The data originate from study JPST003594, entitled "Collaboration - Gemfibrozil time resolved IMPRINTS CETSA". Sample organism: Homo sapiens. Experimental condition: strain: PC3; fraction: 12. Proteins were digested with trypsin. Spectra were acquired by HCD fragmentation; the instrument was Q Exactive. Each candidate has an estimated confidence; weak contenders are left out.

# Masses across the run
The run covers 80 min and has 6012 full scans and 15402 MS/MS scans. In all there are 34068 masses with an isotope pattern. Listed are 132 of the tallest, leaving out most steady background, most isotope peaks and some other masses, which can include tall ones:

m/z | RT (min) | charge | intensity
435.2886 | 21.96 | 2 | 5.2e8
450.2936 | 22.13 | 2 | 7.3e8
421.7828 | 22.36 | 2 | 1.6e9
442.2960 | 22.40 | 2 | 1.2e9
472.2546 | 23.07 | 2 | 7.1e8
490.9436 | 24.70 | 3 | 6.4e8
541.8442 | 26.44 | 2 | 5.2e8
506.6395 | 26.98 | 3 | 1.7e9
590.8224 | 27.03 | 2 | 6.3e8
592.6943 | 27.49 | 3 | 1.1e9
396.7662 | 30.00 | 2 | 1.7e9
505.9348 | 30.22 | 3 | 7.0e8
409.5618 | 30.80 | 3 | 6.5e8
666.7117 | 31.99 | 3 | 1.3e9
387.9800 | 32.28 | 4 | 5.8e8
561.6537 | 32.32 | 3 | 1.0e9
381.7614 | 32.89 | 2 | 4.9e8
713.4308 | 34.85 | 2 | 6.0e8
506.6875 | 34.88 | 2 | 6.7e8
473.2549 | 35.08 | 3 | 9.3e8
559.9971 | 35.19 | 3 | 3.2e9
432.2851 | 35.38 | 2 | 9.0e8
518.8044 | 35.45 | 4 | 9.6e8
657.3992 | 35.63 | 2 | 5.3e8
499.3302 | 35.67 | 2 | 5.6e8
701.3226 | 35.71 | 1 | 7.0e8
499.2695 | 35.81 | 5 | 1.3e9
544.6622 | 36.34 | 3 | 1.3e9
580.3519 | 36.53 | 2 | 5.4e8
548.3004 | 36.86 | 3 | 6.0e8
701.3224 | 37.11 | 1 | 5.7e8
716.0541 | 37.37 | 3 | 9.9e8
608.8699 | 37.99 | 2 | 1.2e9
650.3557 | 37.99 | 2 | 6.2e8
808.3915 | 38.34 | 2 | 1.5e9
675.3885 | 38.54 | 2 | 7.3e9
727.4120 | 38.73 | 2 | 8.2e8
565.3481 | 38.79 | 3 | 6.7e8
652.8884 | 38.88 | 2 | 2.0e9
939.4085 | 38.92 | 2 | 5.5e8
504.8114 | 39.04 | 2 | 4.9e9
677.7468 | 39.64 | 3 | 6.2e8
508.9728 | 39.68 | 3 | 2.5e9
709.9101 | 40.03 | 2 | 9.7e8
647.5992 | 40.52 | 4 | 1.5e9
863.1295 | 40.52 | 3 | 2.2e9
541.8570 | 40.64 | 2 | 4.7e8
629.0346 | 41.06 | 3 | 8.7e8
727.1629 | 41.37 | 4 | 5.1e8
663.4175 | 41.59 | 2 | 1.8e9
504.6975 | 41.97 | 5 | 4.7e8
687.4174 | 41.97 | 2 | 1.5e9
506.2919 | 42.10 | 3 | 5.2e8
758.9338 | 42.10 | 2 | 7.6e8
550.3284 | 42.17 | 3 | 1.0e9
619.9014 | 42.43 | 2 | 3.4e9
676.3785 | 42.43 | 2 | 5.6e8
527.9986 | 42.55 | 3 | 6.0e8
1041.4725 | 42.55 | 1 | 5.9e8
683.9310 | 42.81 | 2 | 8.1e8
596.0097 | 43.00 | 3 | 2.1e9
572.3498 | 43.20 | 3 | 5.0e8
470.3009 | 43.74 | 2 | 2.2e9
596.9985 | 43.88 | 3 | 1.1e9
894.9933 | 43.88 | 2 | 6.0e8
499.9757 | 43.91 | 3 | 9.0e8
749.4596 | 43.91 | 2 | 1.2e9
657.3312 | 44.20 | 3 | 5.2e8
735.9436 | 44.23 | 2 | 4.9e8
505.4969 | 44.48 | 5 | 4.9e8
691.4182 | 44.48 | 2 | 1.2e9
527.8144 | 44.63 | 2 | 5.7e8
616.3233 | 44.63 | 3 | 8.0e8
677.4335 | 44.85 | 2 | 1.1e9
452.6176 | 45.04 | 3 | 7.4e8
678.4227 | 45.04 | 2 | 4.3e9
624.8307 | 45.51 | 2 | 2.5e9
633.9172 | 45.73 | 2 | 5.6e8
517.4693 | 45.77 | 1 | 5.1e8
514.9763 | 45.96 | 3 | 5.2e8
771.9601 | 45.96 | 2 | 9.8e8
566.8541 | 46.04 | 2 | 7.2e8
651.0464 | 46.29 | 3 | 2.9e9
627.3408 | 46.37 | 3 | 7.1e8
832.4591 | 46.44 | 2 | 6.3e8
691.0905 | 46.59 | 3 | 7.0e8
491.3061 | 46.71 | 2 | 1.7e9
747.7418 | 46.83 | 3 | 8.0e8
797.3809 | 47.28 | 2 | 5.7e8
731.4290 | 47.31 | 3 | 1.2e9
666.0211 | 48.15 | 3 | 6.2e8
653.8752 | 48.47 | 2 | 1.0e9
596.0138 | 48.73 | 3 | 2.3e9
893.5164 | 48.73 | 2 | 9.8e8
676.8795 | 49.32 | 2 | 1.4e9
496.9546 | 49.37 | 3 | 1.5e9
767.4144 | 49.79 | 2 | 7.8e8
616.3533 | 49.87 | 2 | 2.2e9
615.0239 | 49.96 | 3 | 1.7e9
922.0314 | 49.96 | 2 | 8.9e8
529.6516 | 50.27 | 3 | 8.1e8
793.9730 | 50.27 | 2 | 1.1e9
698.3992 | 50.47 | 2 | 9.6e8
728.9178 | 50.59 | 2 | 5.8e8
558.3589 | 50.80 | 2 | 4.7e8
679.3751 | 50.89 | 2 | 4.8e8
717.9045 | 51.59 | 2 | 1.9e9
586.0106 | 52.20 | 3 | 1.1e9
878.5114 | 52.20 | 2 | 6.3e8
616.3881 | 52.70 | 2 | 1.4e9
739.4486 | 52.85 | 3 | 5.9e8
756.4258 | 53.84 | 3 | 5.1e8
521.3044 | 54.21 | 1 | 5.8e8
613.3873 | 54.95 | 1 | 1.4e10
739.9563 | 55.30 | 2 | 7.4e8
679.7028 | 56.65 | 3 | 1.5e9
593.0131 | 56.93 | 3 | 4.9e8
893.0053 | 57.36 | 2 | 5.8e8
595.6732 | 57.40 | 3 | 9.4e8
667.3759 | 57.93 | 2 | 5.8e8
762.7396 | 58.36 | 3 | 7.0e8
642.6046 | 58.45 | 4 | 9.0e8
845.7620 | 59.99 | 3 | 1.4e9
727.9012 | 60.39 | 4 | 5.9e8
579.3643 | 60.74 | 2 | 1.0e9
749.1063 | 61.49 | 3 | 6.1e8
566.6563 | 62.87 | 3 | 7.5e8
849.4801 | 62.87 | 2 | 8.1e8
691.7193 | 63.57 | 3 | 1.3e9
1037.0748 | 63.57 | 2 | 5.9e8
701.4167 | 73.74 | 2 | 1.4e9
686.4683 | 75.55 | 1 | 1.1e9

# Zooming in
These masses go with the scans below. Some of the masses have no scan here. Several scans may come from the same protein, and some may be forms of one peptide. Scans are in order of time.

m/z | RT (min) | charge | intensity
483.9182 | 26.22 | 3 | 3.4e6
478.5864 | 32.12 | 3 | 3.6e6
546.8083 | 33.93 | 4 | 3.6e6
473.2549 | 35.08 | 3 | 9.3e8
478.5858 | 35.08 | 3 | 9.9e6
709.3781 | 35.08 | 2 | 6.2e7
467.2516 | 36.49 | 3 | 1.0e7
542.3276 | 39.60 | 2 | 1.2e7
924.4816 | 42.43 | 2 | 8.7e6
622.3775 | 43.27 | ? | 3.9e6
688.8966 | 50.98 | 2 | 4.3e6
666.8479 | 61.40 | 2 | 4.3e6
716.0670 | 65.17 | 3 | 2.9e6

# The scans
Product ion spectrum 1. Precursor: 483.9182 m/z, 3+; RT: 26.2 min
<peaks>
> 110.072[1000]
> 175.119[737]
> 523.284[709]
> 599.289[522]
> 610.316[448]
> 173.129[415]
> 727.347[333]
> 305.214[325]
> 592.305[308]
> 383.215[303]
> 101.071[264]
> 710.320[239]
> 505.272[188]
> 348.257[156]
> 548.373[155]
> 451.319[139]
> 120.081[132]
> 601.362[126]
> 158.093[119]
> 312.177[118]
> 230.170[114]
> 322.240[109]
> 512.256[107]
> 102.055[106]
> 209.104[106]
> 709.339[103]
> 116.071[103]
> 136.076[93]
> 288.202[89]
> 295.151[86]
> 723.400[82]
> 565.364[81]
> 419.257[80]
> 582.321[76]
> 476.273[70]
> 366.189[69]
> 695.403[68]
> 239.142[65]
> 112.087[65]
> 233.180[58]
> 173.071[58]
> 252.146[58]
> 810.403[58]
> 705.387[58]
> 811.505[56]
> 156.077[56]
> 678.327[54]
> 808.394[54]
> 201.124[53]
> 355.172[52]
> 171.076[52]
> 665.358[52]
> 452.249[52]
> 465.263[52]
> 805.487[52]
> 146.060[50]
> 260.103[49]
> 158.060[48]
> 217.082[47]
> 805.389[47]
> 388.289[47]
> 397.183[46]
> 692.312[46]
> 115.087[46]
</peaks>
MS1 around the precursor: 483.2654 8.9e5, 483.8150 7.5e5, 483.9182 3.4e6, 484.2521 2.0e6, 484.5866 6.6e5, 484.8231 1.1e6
Candidate peptides:
1. [TMTpro]-W[Dioxidation]SLQSEAHR, probability 0.90
Source protein: Fascin (FSCN1, Q16658)
Ions assigned: {"101.071": "Q immonium", "102.055": "E immonium", "110.072": "H immonium", "112.087": "R-NH3 immonium", "158.093": "y(1)-NH3", "173.129": "internal SL-CO", "175.119": "y(1)", "201.124": "internal SL", "209.104": "internal AH", "217.082": "internal SE", "295.151": "y(2)-NH3", "305.214": "tag ion", "312.177": "y(2)", "355.172": "y(6)-H2O^2", "366.189": "y(3)-NH3", "383.215": "y(3)", "512.256": "y(4)", "523.284": "b(1)", "582.321": "a(2)", "592.305": "b(2)-H2O", "599.289": "y(5)", "610.316": "b(2)", "695.403": "a(3)", "705.387": "b(3)-H2O", "709.339": "y(6)-H2O", "710.320": "y(6)-NH3", "723.400": "b(3)", "727.347": "y(6)"}

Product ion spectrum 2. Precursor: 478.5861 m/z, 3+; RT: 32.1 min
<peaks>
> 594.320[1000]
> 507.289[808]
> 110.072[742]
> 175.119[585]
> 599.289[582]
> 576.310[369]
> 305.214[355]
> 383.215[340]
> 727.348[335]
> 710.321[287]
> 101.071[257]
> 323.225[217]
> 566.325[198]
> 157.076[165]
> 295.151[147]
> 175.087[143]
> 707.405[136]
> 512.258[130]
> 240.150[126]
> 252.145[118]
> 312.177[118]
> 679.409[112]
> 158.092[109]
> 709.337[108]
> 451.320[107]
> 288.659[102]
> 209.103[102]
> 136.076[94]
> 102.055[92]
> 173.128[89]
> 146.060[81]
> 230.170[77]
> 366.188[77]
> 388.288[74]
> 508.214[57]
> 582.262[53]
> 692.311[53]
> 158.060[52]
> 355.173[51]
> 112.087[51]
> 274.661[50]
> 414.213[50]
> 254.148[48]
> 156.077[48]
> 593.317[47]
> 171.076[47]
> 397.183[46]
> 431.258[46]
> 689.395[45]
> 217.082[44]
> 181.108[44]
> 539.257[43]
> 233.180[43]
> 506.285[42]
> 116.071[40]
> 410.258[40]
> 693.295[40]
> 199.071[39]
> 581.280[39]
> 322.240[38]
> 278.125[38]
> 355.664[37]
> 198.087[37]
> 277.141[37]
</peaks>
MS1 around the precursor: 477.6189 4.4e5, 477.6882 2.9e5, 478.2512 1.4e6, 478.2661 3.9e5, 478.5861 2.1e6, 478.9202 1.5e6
Relative to scan 1, this peptide measures about 16.00 Da lighter. The peaks in common include that scan's y(1), y(2), y(3), y(4), y(5) and y(6). Shifted by that mass: scan 1's b(1) to 507.289, b(2) to 594.320, b(3) to 707.405.
Candidate peptides:
1. [TMTpro]-W[Oxidation]SLQSEAHR, probability 0.90
Source protein: Fascin (FSCN1, Q16658)
Ions assigned: {"101.071": "Q immonium", "102.055": "E immonium", "110.072": "H immonium", "112.087": "R-NH3 immonium", "158.092": "y(1)-NH3", "175.119": "y(1)", "181.108": "internal AH-CO", "199.071": "internal SE-H2O", "209.103": "internal AH", "217.082": "internal SE", "295.151": "y(2)-NH3", "305.214": "tag ion", "312.177": "y(2)", "355.173": "y(6)-H2O^2", "355.664": "y(6)-NH3^2", "366.188": "y(3)-NH3", "383.215": "y(3)", "507.289": "b(1)", "512.258": "y(4)", "566.325": "a(2)", "576.310": "b(2)-H2O", "581.280": "y(5)-H2O", "582.262": "y(5)-NH3", "594.320": "b(2)", "599.289": "y(5)", "679.409": "a(3)", "689.395": "b(3)-H2O", "707.405": "b(3)", "709.337": "y(6)-H2O", "710.321": "y(6)-NH3", "727.348": "y(6)"}

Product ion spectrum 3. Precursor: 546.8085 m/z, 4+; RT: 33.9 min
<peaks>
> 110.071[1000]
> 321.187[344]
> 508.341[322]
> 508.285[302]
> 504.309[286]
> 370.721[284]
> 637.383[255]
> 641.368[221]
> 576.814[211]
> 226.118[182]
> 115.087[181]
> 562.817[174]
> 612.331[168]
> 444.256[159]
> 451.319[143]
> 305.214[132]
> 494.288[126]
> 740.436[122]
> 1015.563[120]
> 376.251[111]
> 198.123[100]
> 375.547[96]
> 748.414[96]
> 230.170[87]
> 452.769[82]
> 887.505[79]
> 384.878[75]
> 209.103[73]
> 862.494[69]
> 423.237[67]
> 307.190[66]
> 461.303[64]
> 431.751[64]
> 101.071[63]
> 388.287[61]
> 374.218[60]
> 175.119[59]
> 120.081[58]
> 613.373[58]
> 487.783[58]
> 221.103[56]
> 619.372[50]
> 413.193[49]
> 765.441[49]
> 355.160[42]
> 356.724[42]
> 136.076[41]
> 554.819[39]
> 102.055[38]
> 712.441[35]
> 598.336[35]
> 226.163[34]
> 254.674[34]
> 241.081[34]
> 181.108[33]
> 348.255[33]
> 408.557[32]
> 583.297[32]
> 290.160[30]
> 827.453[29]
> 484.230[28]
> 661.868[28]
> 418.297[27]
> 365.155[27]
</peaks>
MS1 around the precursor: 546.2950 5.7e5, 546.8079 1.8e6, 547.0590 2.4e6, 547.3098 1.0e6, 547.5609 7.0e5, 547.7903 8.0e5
Candidate peptides:
1. [TMTpro]-AQHVFQHAVPQEGK[TMTpro], probability 0.99
Source protein: Bleomycin hydrolase (BLMH, Q13867)
Ions assigned: {"101.071": "Q immonium", "102.055": "E immonium", "110.071": "H immonium", "120.081": "F immonium", "181.108": "internal HA-CO", "198.123": "internal PQ-CO", "209.103": "internal HA", "226.118": "internal PQ", "226.163": "y(1)^2", "254.674": "y(2)^2", "305.214": "tag ion", "321.187": "b(3)^2", "348.255": "a(1)", "355.160": "internal PQE", "370.721": "b(4)^2", "374.218": "y(4)-H2O^2", "376.251": "b(1)", "384.878": "b(7)^3", "408.557": "b(8)^3", "413.193": "internal FQH", "423.237": "y(5)-NH3^2", "431.751": "y(5)^2", "444.256": "b(5)^2", "451.319": "y(1)", "484.230": "internal FQHA", "504.309": "b(2)", "508.285": "b(6)^2", "508.341": "y(2)", "576.814": "b(7)^2", "612.331": "b(8)^2", "613.373": "a(3)", "619.372": "y(3)-H2O", "637.383": "y(3)", "641.368": "b(3)", "661.868": "b(9)^2", "712.441": "a(4)", "740.436": "b(4)", "748.414": "y(4)-NH3", "765.441": "y(4)", "862.494": "y(5)", "887.505": "b(5)", "1015.563": "b(6)"}

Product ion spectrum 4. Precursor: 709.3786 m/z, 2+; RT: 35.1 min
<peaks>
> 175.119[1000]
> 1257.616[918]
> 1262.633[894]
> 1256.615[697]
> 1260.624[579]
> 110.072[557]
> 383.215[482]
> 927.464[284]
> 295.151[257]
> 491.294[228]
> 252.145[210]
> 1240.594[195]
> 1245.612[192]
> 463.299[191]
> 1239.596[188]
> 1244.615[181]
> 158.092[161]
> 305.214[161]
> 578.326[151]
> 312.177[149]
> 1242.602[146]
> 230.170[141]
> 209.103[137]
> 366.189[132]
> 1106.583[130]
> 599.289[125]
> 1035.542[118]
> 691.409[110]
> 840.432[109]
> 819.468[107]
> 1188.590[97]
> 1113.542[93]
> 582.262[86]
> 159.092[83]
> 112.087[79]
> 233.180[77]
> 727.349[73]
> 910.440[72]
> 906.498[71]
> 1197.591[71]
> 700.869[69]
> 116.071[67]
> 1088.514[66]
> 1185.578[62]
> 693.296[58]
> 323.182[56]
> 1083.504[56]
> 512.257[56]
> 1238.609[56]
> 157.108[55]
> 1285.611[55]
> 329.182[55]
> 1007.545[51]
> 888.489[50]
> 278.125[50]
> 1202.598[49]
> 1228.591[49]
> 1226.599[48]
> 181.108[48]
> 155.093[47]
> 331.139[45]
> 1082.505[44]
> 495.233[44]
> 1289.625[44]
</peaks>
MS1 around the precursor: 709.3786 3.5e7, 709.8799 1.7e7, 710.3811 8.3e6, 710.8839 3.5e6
Relative to scan 2, the neutral mass is about 15.99 Da lighter. The peaks in common include that scan's y(1), y(2), y(3), y(4), y(5) and y(6). Moved by the same mass: that scan's b(1) to 491.294, b(2) to 578.326, b(3) to 691.409.
Candidate peptides:
1. [TMTpro]-WSLQSEAHR, probability 0.99
Source protein: Fascin (FSCN1, Q16658)
Ions assigned: {"110.072": "H immonium", "112.087": "R-NH3 immonium", "157.108": "y(1)-H2O", "158.092": "y(1)-NH3", "159.092": "W immonium", "175.119": "y(1)", "181.108": "internal AH-CO", "209.103": "internal AH", "295.151": "y(2)-NH3", "305.214": "tag ion", "312.177": "y(2)", "329.182": "internal SLQ", "366.189": "y(3)-NH3", "383.215": "y(3)", "463.299": "a(1)", "491.294": "b(1)", "495.233": "y(4)-NH3", "512.257": "y(4)", "578.326": "b(2)", "582.262": "y(5)-NH3", "599.289": "y(5)", "691.409": "b(3)", "700.869": "precursor-NH3^2", "727.349": "y(6)", "819.468": "b(4)", "840.432": "y(7)", "888.489": "b(5)-H2O", "906.498": "b(5)", "910.440": "y(8)-NH3", "927.464": "y(8)", "1007.545": "a(6)", "1035.542": "b(6)", "1106.583": "b(7)"}

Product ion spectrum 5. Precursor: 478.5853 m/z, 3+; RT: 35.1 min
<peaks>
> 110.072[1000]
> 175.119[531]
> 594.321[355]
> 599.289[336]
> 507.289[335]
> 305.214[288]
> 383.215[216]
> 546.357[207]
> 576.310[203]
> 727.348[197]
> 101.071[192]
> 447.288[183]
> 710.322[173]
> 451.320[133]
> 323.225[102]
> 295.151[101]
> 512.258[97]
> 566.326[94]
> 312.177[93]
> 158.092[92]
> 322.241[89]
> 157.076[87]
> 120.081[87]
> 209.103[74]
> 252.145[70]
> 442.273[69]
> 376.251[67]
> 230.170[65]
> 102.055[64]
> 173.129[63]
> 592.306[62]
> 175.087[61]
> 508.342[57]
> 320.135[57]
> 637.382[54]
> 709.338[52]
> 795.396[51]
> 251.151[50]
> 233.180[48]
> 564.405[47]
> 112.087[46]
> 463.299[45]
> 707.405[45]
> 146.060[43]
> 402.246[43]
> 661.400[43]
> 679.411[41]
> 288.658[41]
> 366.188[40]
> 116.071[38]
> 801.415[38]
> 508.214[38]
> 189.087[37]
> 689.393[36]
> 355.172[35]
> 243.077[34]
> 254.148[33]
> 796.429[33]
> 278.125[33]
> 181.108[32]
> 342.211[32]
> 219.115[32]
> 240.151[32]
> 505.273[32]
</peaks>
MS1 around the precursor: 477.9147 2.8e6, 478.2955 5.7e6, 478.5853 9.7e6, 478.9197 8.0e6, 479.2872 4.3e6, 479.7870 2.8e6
The same precursor as scan 2, but 3 min later. Recurring here: scan 2's b(2), b(3), y(1), y(2), y(3), y(4), y(5) and y(6).
Candidate peptides:
1. [TMTpro]-W[Oxidation]SLQSEAHR, probability 0.90
Source protein: Fascin (FSCN1, Q16658)
Ions assigned: {"101.071": "Q immonium", "102.055": "E immonium", "110.072": "H immonium", "112.087": "R-NH3 immonium", "158.092": "y(1)-NH3", "175.119": "y(1)", "181.108": "internal AH-CO", "209.103": "internal AH", "295.151": "y(2)-NH3", "305.214": "tag ion", "312.177": "y(2)", "355.172": "y(6)-H2O^2", "366.188": "y(3)-NH3", "383.215": "y(3)", "507.289": "b(1)", "512.258": "y(4)", "566.326": "a(2)", "576.310": "b(2)-H2O", "594.321": "b(2)", "599.289": "y(5)", "679.411": "a(3)", "689.393": "b(3)-H2O", "707.405": "b(3)", "709.338": "y(6)-H2O", "710.322": "y(6)-NH3", "727.348": "y(6)"}

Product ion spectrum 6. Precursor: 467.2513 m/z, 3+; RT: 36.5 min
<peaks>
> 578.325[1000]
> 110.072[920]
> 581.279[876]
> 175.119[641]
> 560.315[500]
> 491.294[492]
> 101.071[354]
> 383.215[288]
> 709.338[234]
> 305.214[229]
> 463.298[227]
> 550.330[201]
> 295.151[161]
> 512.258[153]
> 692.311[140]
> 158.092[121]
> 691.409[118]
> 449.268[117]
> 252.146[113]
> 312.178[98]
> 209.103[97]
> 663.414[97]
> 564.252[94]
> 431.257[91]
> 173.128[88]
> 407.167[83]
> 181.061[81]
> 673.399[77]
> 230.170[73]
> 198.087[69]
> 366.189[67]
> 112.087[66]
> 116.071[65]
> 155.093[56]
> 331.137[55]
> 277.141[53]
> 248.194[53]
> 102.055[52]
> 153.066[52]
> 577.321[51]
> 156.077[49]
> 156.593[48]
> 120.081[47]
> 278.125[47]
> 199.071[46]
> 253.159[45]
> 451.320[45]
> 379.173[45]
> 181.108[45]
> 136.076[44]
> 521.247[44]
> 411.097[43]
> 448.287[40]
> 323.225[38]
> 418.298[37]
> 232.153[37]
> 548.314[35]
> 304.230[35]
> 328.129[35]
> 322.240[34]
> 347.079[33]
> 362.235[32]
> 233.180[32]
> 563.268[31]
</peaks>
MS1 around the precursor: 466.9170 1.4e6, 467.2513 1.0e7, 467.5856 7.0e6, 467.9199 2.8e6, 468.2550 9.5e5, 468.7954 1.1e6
Compared with scan 4, the neutral mass is about 18.01 Da lighter. The peaks in common include that scan's b(1), b(2), b(3), y(1), y(2), y(3) and y(4). Shifted by that mass: scan 4's y(5) to 581.279, y(6) to 709.338.
Candidate peptides:
1. [TMTpro]-WSLQS[Dehydrated]EAHR, probability 0.90
Source protein: Fascin (FSCN1, Q16658)
Ions assigned: {"101.071": "Q immonium", "102.055": "E immonium", "110.072": "H immonium", "112.087": "R-NH3 immonium", "156.593": "y(2)^2", "158.092": "y(1)-NH3", "175.119": "y(1)", "181.061": "internal S[Dehydrated]E-H2O", "181.108": "internal AH-CO", "198.087": "internal QS[Dehydrated]", "199.071": "internal S[Dehydrated]E", "209.103": "internal AH", "295.151": "y(2)-NH3", "305.214": "tag ion", "312.178": "y(2)", "366.189": "y(3)-NH3", "383.215": "y(3)", "407.167": "internal S[Dehydrated]EAH", "463.298": "a(1)", "491.294": "b(1)", "512.258": "y(4)", "550.330": "a(2)", "560.315": "b(2)-H2O", "563.268": "y(5)-H2O", "564.252": "y(5)-NH3", "578.325": "b(2)", "581.279": "y(5)", "663.414": "a(3)", "673.399": "b(3)-H2O", "691.409": "b(3)", "692.311": "y(6)-NH3", "709.338": "y(6)"}

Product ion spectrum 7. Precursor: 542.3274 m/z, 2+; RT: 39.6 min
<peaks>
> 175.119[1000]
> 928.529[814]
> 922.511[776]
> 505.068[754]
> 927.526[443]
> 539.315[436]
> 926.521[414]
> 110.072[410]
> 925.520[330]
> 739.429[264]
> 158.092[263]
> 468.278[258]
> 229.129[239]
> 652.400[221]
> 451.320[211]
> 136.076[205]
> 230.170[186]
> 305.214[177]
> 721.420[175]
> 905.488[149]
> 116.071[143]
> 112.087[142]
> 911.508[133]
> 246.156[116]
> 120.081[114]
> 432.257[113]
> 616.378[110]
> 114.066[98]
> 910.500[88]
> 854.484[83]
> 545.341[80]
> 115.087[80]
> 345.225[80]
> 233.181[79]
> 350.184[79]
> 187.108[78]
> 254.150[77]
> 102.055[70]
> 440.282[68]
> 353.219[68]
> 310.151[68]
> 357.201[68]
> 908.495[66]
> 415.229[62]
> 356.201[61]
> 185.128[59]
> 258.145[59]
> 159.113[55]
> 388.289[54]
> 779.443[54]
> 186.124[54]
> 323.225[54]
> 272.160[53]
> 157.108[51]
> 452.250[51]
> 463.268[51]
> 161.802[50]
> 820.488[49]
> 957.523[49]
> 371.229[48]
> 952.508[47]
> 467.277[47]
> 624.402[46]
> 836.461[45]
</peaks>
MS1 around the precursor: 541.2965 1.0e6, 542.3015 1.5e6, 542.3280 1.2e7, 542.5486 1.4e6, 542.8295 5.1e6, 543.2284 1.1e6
Candidate peptides:
1. [TMTpro]-YAISVAR, probability 0.99
Source protein: Plastin-1 (PLS1, Q14651)
Ions assigned: {"112.087": "R-NH3 immonium", "136.076": "Y immonium", "157.108": "y(1)-H2O", "158.092": "y(1)-NH3", "175.119": "y(1)", "229.129": "y(2)-NH3", "246.156": "y(2)", "254.150": "internal AIS-H2O", "258.145": "internal SVA", "272.160": "internal AIS", "305.214": "tag ion", "345.225": "y(3)", "371.229": "internal AISV", "415.229": "y(4)-NH3", "432.257": "y(4)", "440.282": "a(1)", "468.278": "b(1)", "539.315": "b(2)", "545.341": "y(5)", "616.378": "y(6)", "624.402": "a(3)", "652.400": "b(3)", "721.420": "b(4)-H2O", "739.429": "b(4)", "820.488": "b(5)-H2O"}

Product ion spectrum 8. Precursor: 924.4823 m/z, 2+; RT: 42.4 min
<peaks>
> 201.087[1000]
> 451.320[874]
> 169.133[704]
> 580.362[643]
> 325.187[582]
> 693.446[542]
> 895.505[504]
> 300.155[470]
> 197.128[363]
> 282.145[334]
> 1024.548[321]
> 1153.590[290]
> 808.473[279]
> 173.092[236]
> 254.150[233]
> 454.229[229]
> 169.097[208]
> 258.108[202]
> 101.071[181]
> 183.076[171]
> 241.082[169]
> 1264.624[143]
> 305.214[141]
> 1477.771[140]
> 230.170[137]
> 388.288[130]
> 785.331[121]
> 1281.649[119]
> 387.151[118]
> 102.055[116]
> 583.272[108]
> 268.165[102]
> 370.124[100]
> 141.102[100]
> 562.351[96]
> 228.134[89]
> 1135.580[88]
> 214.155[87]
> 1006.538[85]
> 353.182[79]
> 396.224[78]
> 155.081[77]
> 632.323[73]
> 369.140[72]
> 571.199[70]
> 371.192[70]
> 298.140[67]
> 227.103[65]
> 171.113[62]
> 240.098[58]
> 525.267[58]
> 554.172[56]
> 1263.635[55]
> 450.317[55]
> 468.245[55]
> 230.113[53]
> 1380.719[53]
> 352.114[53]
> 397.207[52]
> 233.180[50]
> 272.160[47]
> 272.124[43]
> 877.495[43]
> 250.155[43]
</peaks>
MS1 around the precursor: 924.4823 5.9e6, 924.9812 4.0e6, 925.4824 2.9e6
Candidate peptides:
1. EAVAPVQEESDLEK[TMTpro], probability 0.99
Source protein: Cytoplasmic dynein 1 intermediate chain 2 (DYNC1I2, Q13409)
Ions assigned: {"101.071": "Q immonium", "102.055": "a(1)", "141.102": "internal AP-CO", "169.097": "internal AP", "169.133": "internal PV-CO", "171.113": "internal AV", "173.092": "a(2)", "183.076": "b(2)-H2O", "197.128": "internal PV", "201.087": "b(2)", "228.134": "internal VQ", "230.113": "internal QE-CO", "240.098": "internal QE-H2O", "258.108": "internal QE", "268.165": "internal VAP", "272.160": "a(3)", "282.145": "b(3)-H2O", "300.155": "b(3)", "305.214": "tag ion", "325.187": "internal PVQ", "353.182": "b(4)-H2O", "369.140": "internal QEE-H2O", "371.192": "b(4)", "387.151": "internal QEE", "396.224": "internal APVQ", "451.320": "y(1)", "454.229": "internal PVQE", "468.245": "b(5)", "562.351": "y(2)-H2O", "580.362": "y(2)", "583.272": "internal PVQEE", "632.323": "y(8)-H2O^2", "693.446": "y(3)", "808.473": "y(4)", "877.495": "y(5)-H2O", "895.505": "y(5)", "1006.538": "y(6)-H2O", "1024.548": "y(6)", "1135.580": "y(7)-H2O", "1153.590": "y(7)", "1263.635": "y(8)-H2O", "1264.624": "y(8)-NH3", "1281.649": "y(8)", "1380.719": "y(9)", "1477.771": "y(10)"}

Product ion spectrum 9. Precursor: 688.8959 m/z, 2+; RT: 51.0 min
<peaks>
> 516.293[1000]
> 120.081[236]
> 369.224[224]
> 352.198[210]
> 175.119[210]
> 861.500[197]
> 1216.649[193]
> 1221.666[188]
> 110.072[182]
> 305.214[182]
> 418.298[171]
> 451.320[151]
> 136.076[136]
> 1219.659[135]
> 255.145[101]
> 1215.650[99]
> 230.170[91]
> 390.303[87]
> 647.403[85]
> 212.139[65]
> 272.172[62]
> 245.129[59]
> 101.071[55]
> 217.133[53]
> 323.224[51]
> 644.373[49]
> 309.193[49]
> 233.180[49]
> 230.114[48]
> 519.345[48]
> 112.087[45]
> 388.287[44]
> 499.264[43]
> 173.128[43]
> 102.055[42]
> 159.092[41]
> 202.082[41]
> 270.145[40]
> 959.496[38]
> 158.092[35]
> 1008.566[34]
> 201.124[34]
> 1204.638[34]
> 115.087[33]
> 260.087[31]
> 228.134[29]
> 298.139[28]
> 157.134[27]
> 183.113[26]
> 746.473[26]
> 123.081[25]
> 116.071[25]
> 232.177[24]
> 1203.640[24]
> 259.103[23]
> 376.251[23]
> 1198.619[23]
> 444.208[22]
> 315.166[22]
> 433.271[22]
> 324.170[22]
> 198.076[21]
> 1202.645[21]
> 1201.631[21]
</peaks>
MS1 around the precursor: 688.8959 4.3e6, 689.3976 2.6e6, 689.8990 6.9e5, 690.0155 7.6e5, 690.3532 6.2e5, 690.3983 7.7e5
Candidate peptides:
1. [TMTpro]-ITQVDFPPR, probability 0.99
Source protein: Cytoplasmic dynein 1 intermediate chain 2 (DYNC1I2, Q13409)
Ions assigned: {"101.071": "Q immonium", "112.087": "R-NH3 immonium", "120.081": "F immonium", "158.092": "y(1)-NH3", "175.119": "y(1)", "217.133": "internal FP-CO", "228.134": "internal QV", "230.114": "internal TQ", "245.129": "internal FP", "255.145": "y(2)-NH3", "272.172": "y(2)", "305.214": "tag ion", "352.198": "y(3)-NH3", "369.224": "y(3)", "390.303": "a(1)", "418.298": "b(1)", "444.208": "internal TQVD", "499.264": "y(4)-NH3", "516.293": "y(4)", "519.345": "b(2)", "647.403": "b(3)", "746.473": "b(4)", "861.500": "b(5)", "959.496": "y(8)", "1008.566": "b(6)"}

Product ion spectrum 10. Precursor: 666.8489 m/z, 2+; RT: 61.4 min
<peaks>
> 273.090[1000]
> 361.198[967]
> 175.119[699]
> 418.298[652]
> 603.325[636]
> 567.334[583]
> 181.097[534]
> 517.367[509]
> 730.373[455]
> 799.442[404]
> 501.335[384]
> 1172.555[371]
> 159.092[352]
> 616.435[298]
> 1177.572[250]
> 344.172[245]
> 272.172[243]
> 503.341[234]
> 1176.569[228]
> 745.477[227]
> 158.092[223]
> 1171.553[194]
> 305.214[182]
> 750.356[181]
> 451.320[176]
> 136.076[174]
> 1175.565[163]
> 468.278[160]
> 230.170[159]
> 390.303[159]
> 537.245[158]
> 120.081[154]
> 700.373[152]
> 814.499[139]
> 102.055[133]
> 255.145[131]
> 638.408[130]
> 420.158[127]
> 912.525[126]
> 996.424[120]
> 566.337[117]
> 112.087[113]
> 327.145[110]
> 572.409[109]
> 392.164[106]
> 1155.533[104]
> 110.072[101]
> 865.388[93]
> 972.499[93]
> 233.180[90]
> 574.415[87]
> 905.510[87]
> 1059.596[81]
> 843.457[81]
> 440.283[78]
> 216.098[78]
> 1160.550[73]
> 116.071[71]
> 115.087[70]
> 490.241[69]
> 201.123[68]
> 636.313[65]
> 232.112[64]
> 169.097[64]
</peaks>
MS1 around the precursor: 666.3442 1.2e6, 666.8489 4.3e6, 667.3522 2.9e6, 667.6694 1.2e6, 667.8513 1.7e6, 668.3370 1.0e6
Candidate peptides:
1. [TMTpro]-YFDIEWR, probability 0.98
Source protein: Fascin (FSCN1, Q16658)
Ions assigned: {"102.055": "E immonium", "112.087": "R-NH3 immonium", "120.081": "F immonium", "136.076": "Y immonium", "158.092": "y(1)-NH3", "159.092": "W immonium", "175.119": "y(1)", "305.214": "tag ion", "344.172": "y(2)-NH3", "361.198": "y(2)", "440.283": "a(1)", "468.278": "b(1)", "490.241": "y(3)", "603.325": "y(4)", "730.373": "b(3)", "843.457": "b(4)", "972.499": "b(5)"}

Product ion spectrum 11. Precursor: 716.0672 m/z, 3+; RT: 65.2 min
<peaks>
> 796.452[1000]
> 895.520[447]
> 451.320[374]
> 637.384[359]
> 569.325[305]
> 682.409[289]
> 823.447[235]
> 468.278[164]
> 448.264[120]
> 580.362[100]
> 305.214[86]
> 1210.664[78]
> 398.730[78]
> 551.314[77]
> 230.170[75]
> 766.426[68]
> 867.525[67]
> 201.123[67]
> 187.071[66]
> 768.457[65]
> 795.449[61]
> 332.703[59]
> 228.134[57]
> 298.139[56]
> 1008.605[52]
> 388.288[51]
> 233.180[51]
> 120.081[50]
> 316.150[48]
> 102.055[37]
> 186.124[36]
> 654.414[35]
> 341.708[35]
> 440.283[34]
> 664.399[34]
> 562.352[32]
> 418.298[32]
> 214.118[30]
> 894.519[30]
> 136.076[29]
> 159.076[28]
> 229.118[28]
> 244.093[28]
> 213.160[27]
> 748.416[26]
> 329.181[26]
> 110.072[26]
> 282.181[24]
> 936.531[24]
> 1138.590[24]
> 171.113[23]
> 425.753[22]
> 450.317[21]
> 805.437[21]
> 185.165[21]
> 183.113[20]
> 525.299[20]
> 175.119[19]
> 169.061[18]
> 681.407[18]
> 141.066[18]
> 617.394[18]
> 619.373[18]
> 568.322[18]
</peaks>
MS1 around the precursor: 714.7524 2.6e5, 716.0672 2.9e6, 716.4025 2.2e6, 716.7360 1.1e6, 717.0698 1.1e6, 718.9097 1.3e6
Candidate peptides:
1. [TMTpro]-YTLNVLSDLGEGEK[TMTpro], probability 0.99
Source protein: Plastin-1 (PLS1, Q14651)
Ions assigned: {"102.055": "E immonium", "136.076": "Y immonium", "159.076": "internal GE-CO", "169.061": "internal GE-H2O", "171.113": "internal LG", "183.113": "internal LS-H2O", "185.165": "internal VL-CO", "186.124": "internal NV-CO", "187.071": "internal GE", "201.123": "internal LS", "213.160": "internal VL", "214.118": "internal NV", "228.134": "internal LN", "229.118": "internal DL", "244.093": "internal GEG", "298.139": "internal LSD-H2O", "305.214": "tag ion", "316.150": "internal LSD", "329.181": "internal TLN", "440.283": "a(1)", "451.320": "y(1)", "468.278": "b(1)", "551.314": "b(2)-H2O", "562.352": "y(2)-H2O", "569.325": "b(2)", "580.362": "y(2)", "619.373": "y(3)-H2O", "637.384": "y(3)", "654.414": "a(3)", "664.399": "b(3)-H2O", "682.409": "b(3)", "748.416": "y(4)-H2O", "766.426": "y(4)", "768.457": "a(4)", "796.452": "b(4)", "805.437": "y(5)-H2O", "823.447": "y(5)", "867.525": "a(5)", "895.520": "b(5)", "936.531": "y(6)", "1008.605": "b(6)", "1138.590": "y(8)", "1210.664": "b(8)"}

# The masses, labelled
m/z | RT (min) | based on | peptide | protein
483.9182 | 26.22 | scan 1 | [TMTpro]-W[Dioxidation]SLQSEAHR | FSCN1
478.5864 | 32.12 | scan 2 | [TMTpro]-W[Oxidation]SLQSEAHR | FSCN1
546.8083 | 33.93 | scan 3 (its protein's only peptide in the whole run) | [TMTpro]-AQHVFQHAVPQEGK[TMTpro] | BLMH (rests on one peptide)
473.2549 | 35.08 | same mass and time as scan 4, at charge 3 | [TMTpro]-WSLQSEAHR | FSCN1
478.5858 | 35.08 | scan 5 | [TMTpro]-W[Oxidation]SLQSEAHR | FSCN1
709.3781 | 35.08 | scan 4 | [TMTpro]-WSLQSEAHR | FSCN1
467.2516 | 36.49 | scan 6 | [TMTpro]-WSLQS[Dehydrated]EAHR | FSCN1
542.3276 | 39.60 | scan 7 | [TMTpro]-YAISVAR | PLS1
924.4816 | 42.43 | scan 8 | EAVAPVQEESDLEK[TMTpro] | DYNC1I2
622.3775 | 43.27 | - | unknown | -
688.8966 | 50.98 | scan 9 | [TMTpro]-ITQVDFPPR | DYNC1I2
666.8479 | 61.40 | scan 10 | [TMTpro]-YFDIEWR | FSCN1
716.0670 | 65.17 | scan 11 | [TMTpro]-YTLNVLSDLGEGEK[TMTpro] | PLS1

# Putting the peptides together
- Scans 1, 2, 4, 5, 6 and 10: 2 peptides of Fascin (FSCN1, Q16658). These scans cover residues 101-109 and 335-341 of its 493 residues.
- Scans 7 and 11: 2 peptides of Plastin-1 (PLS1, Q14651). These scans cover residues 503-516 and 586-592 of its 629 residues.
- Scans 8 and 9: 2 peptides of Cytoplasmic dynein 1 intermediate chain 2 (DYNC1I2, Q13409). These scans cover residues 42-55 and 143-151 of its 638 residues.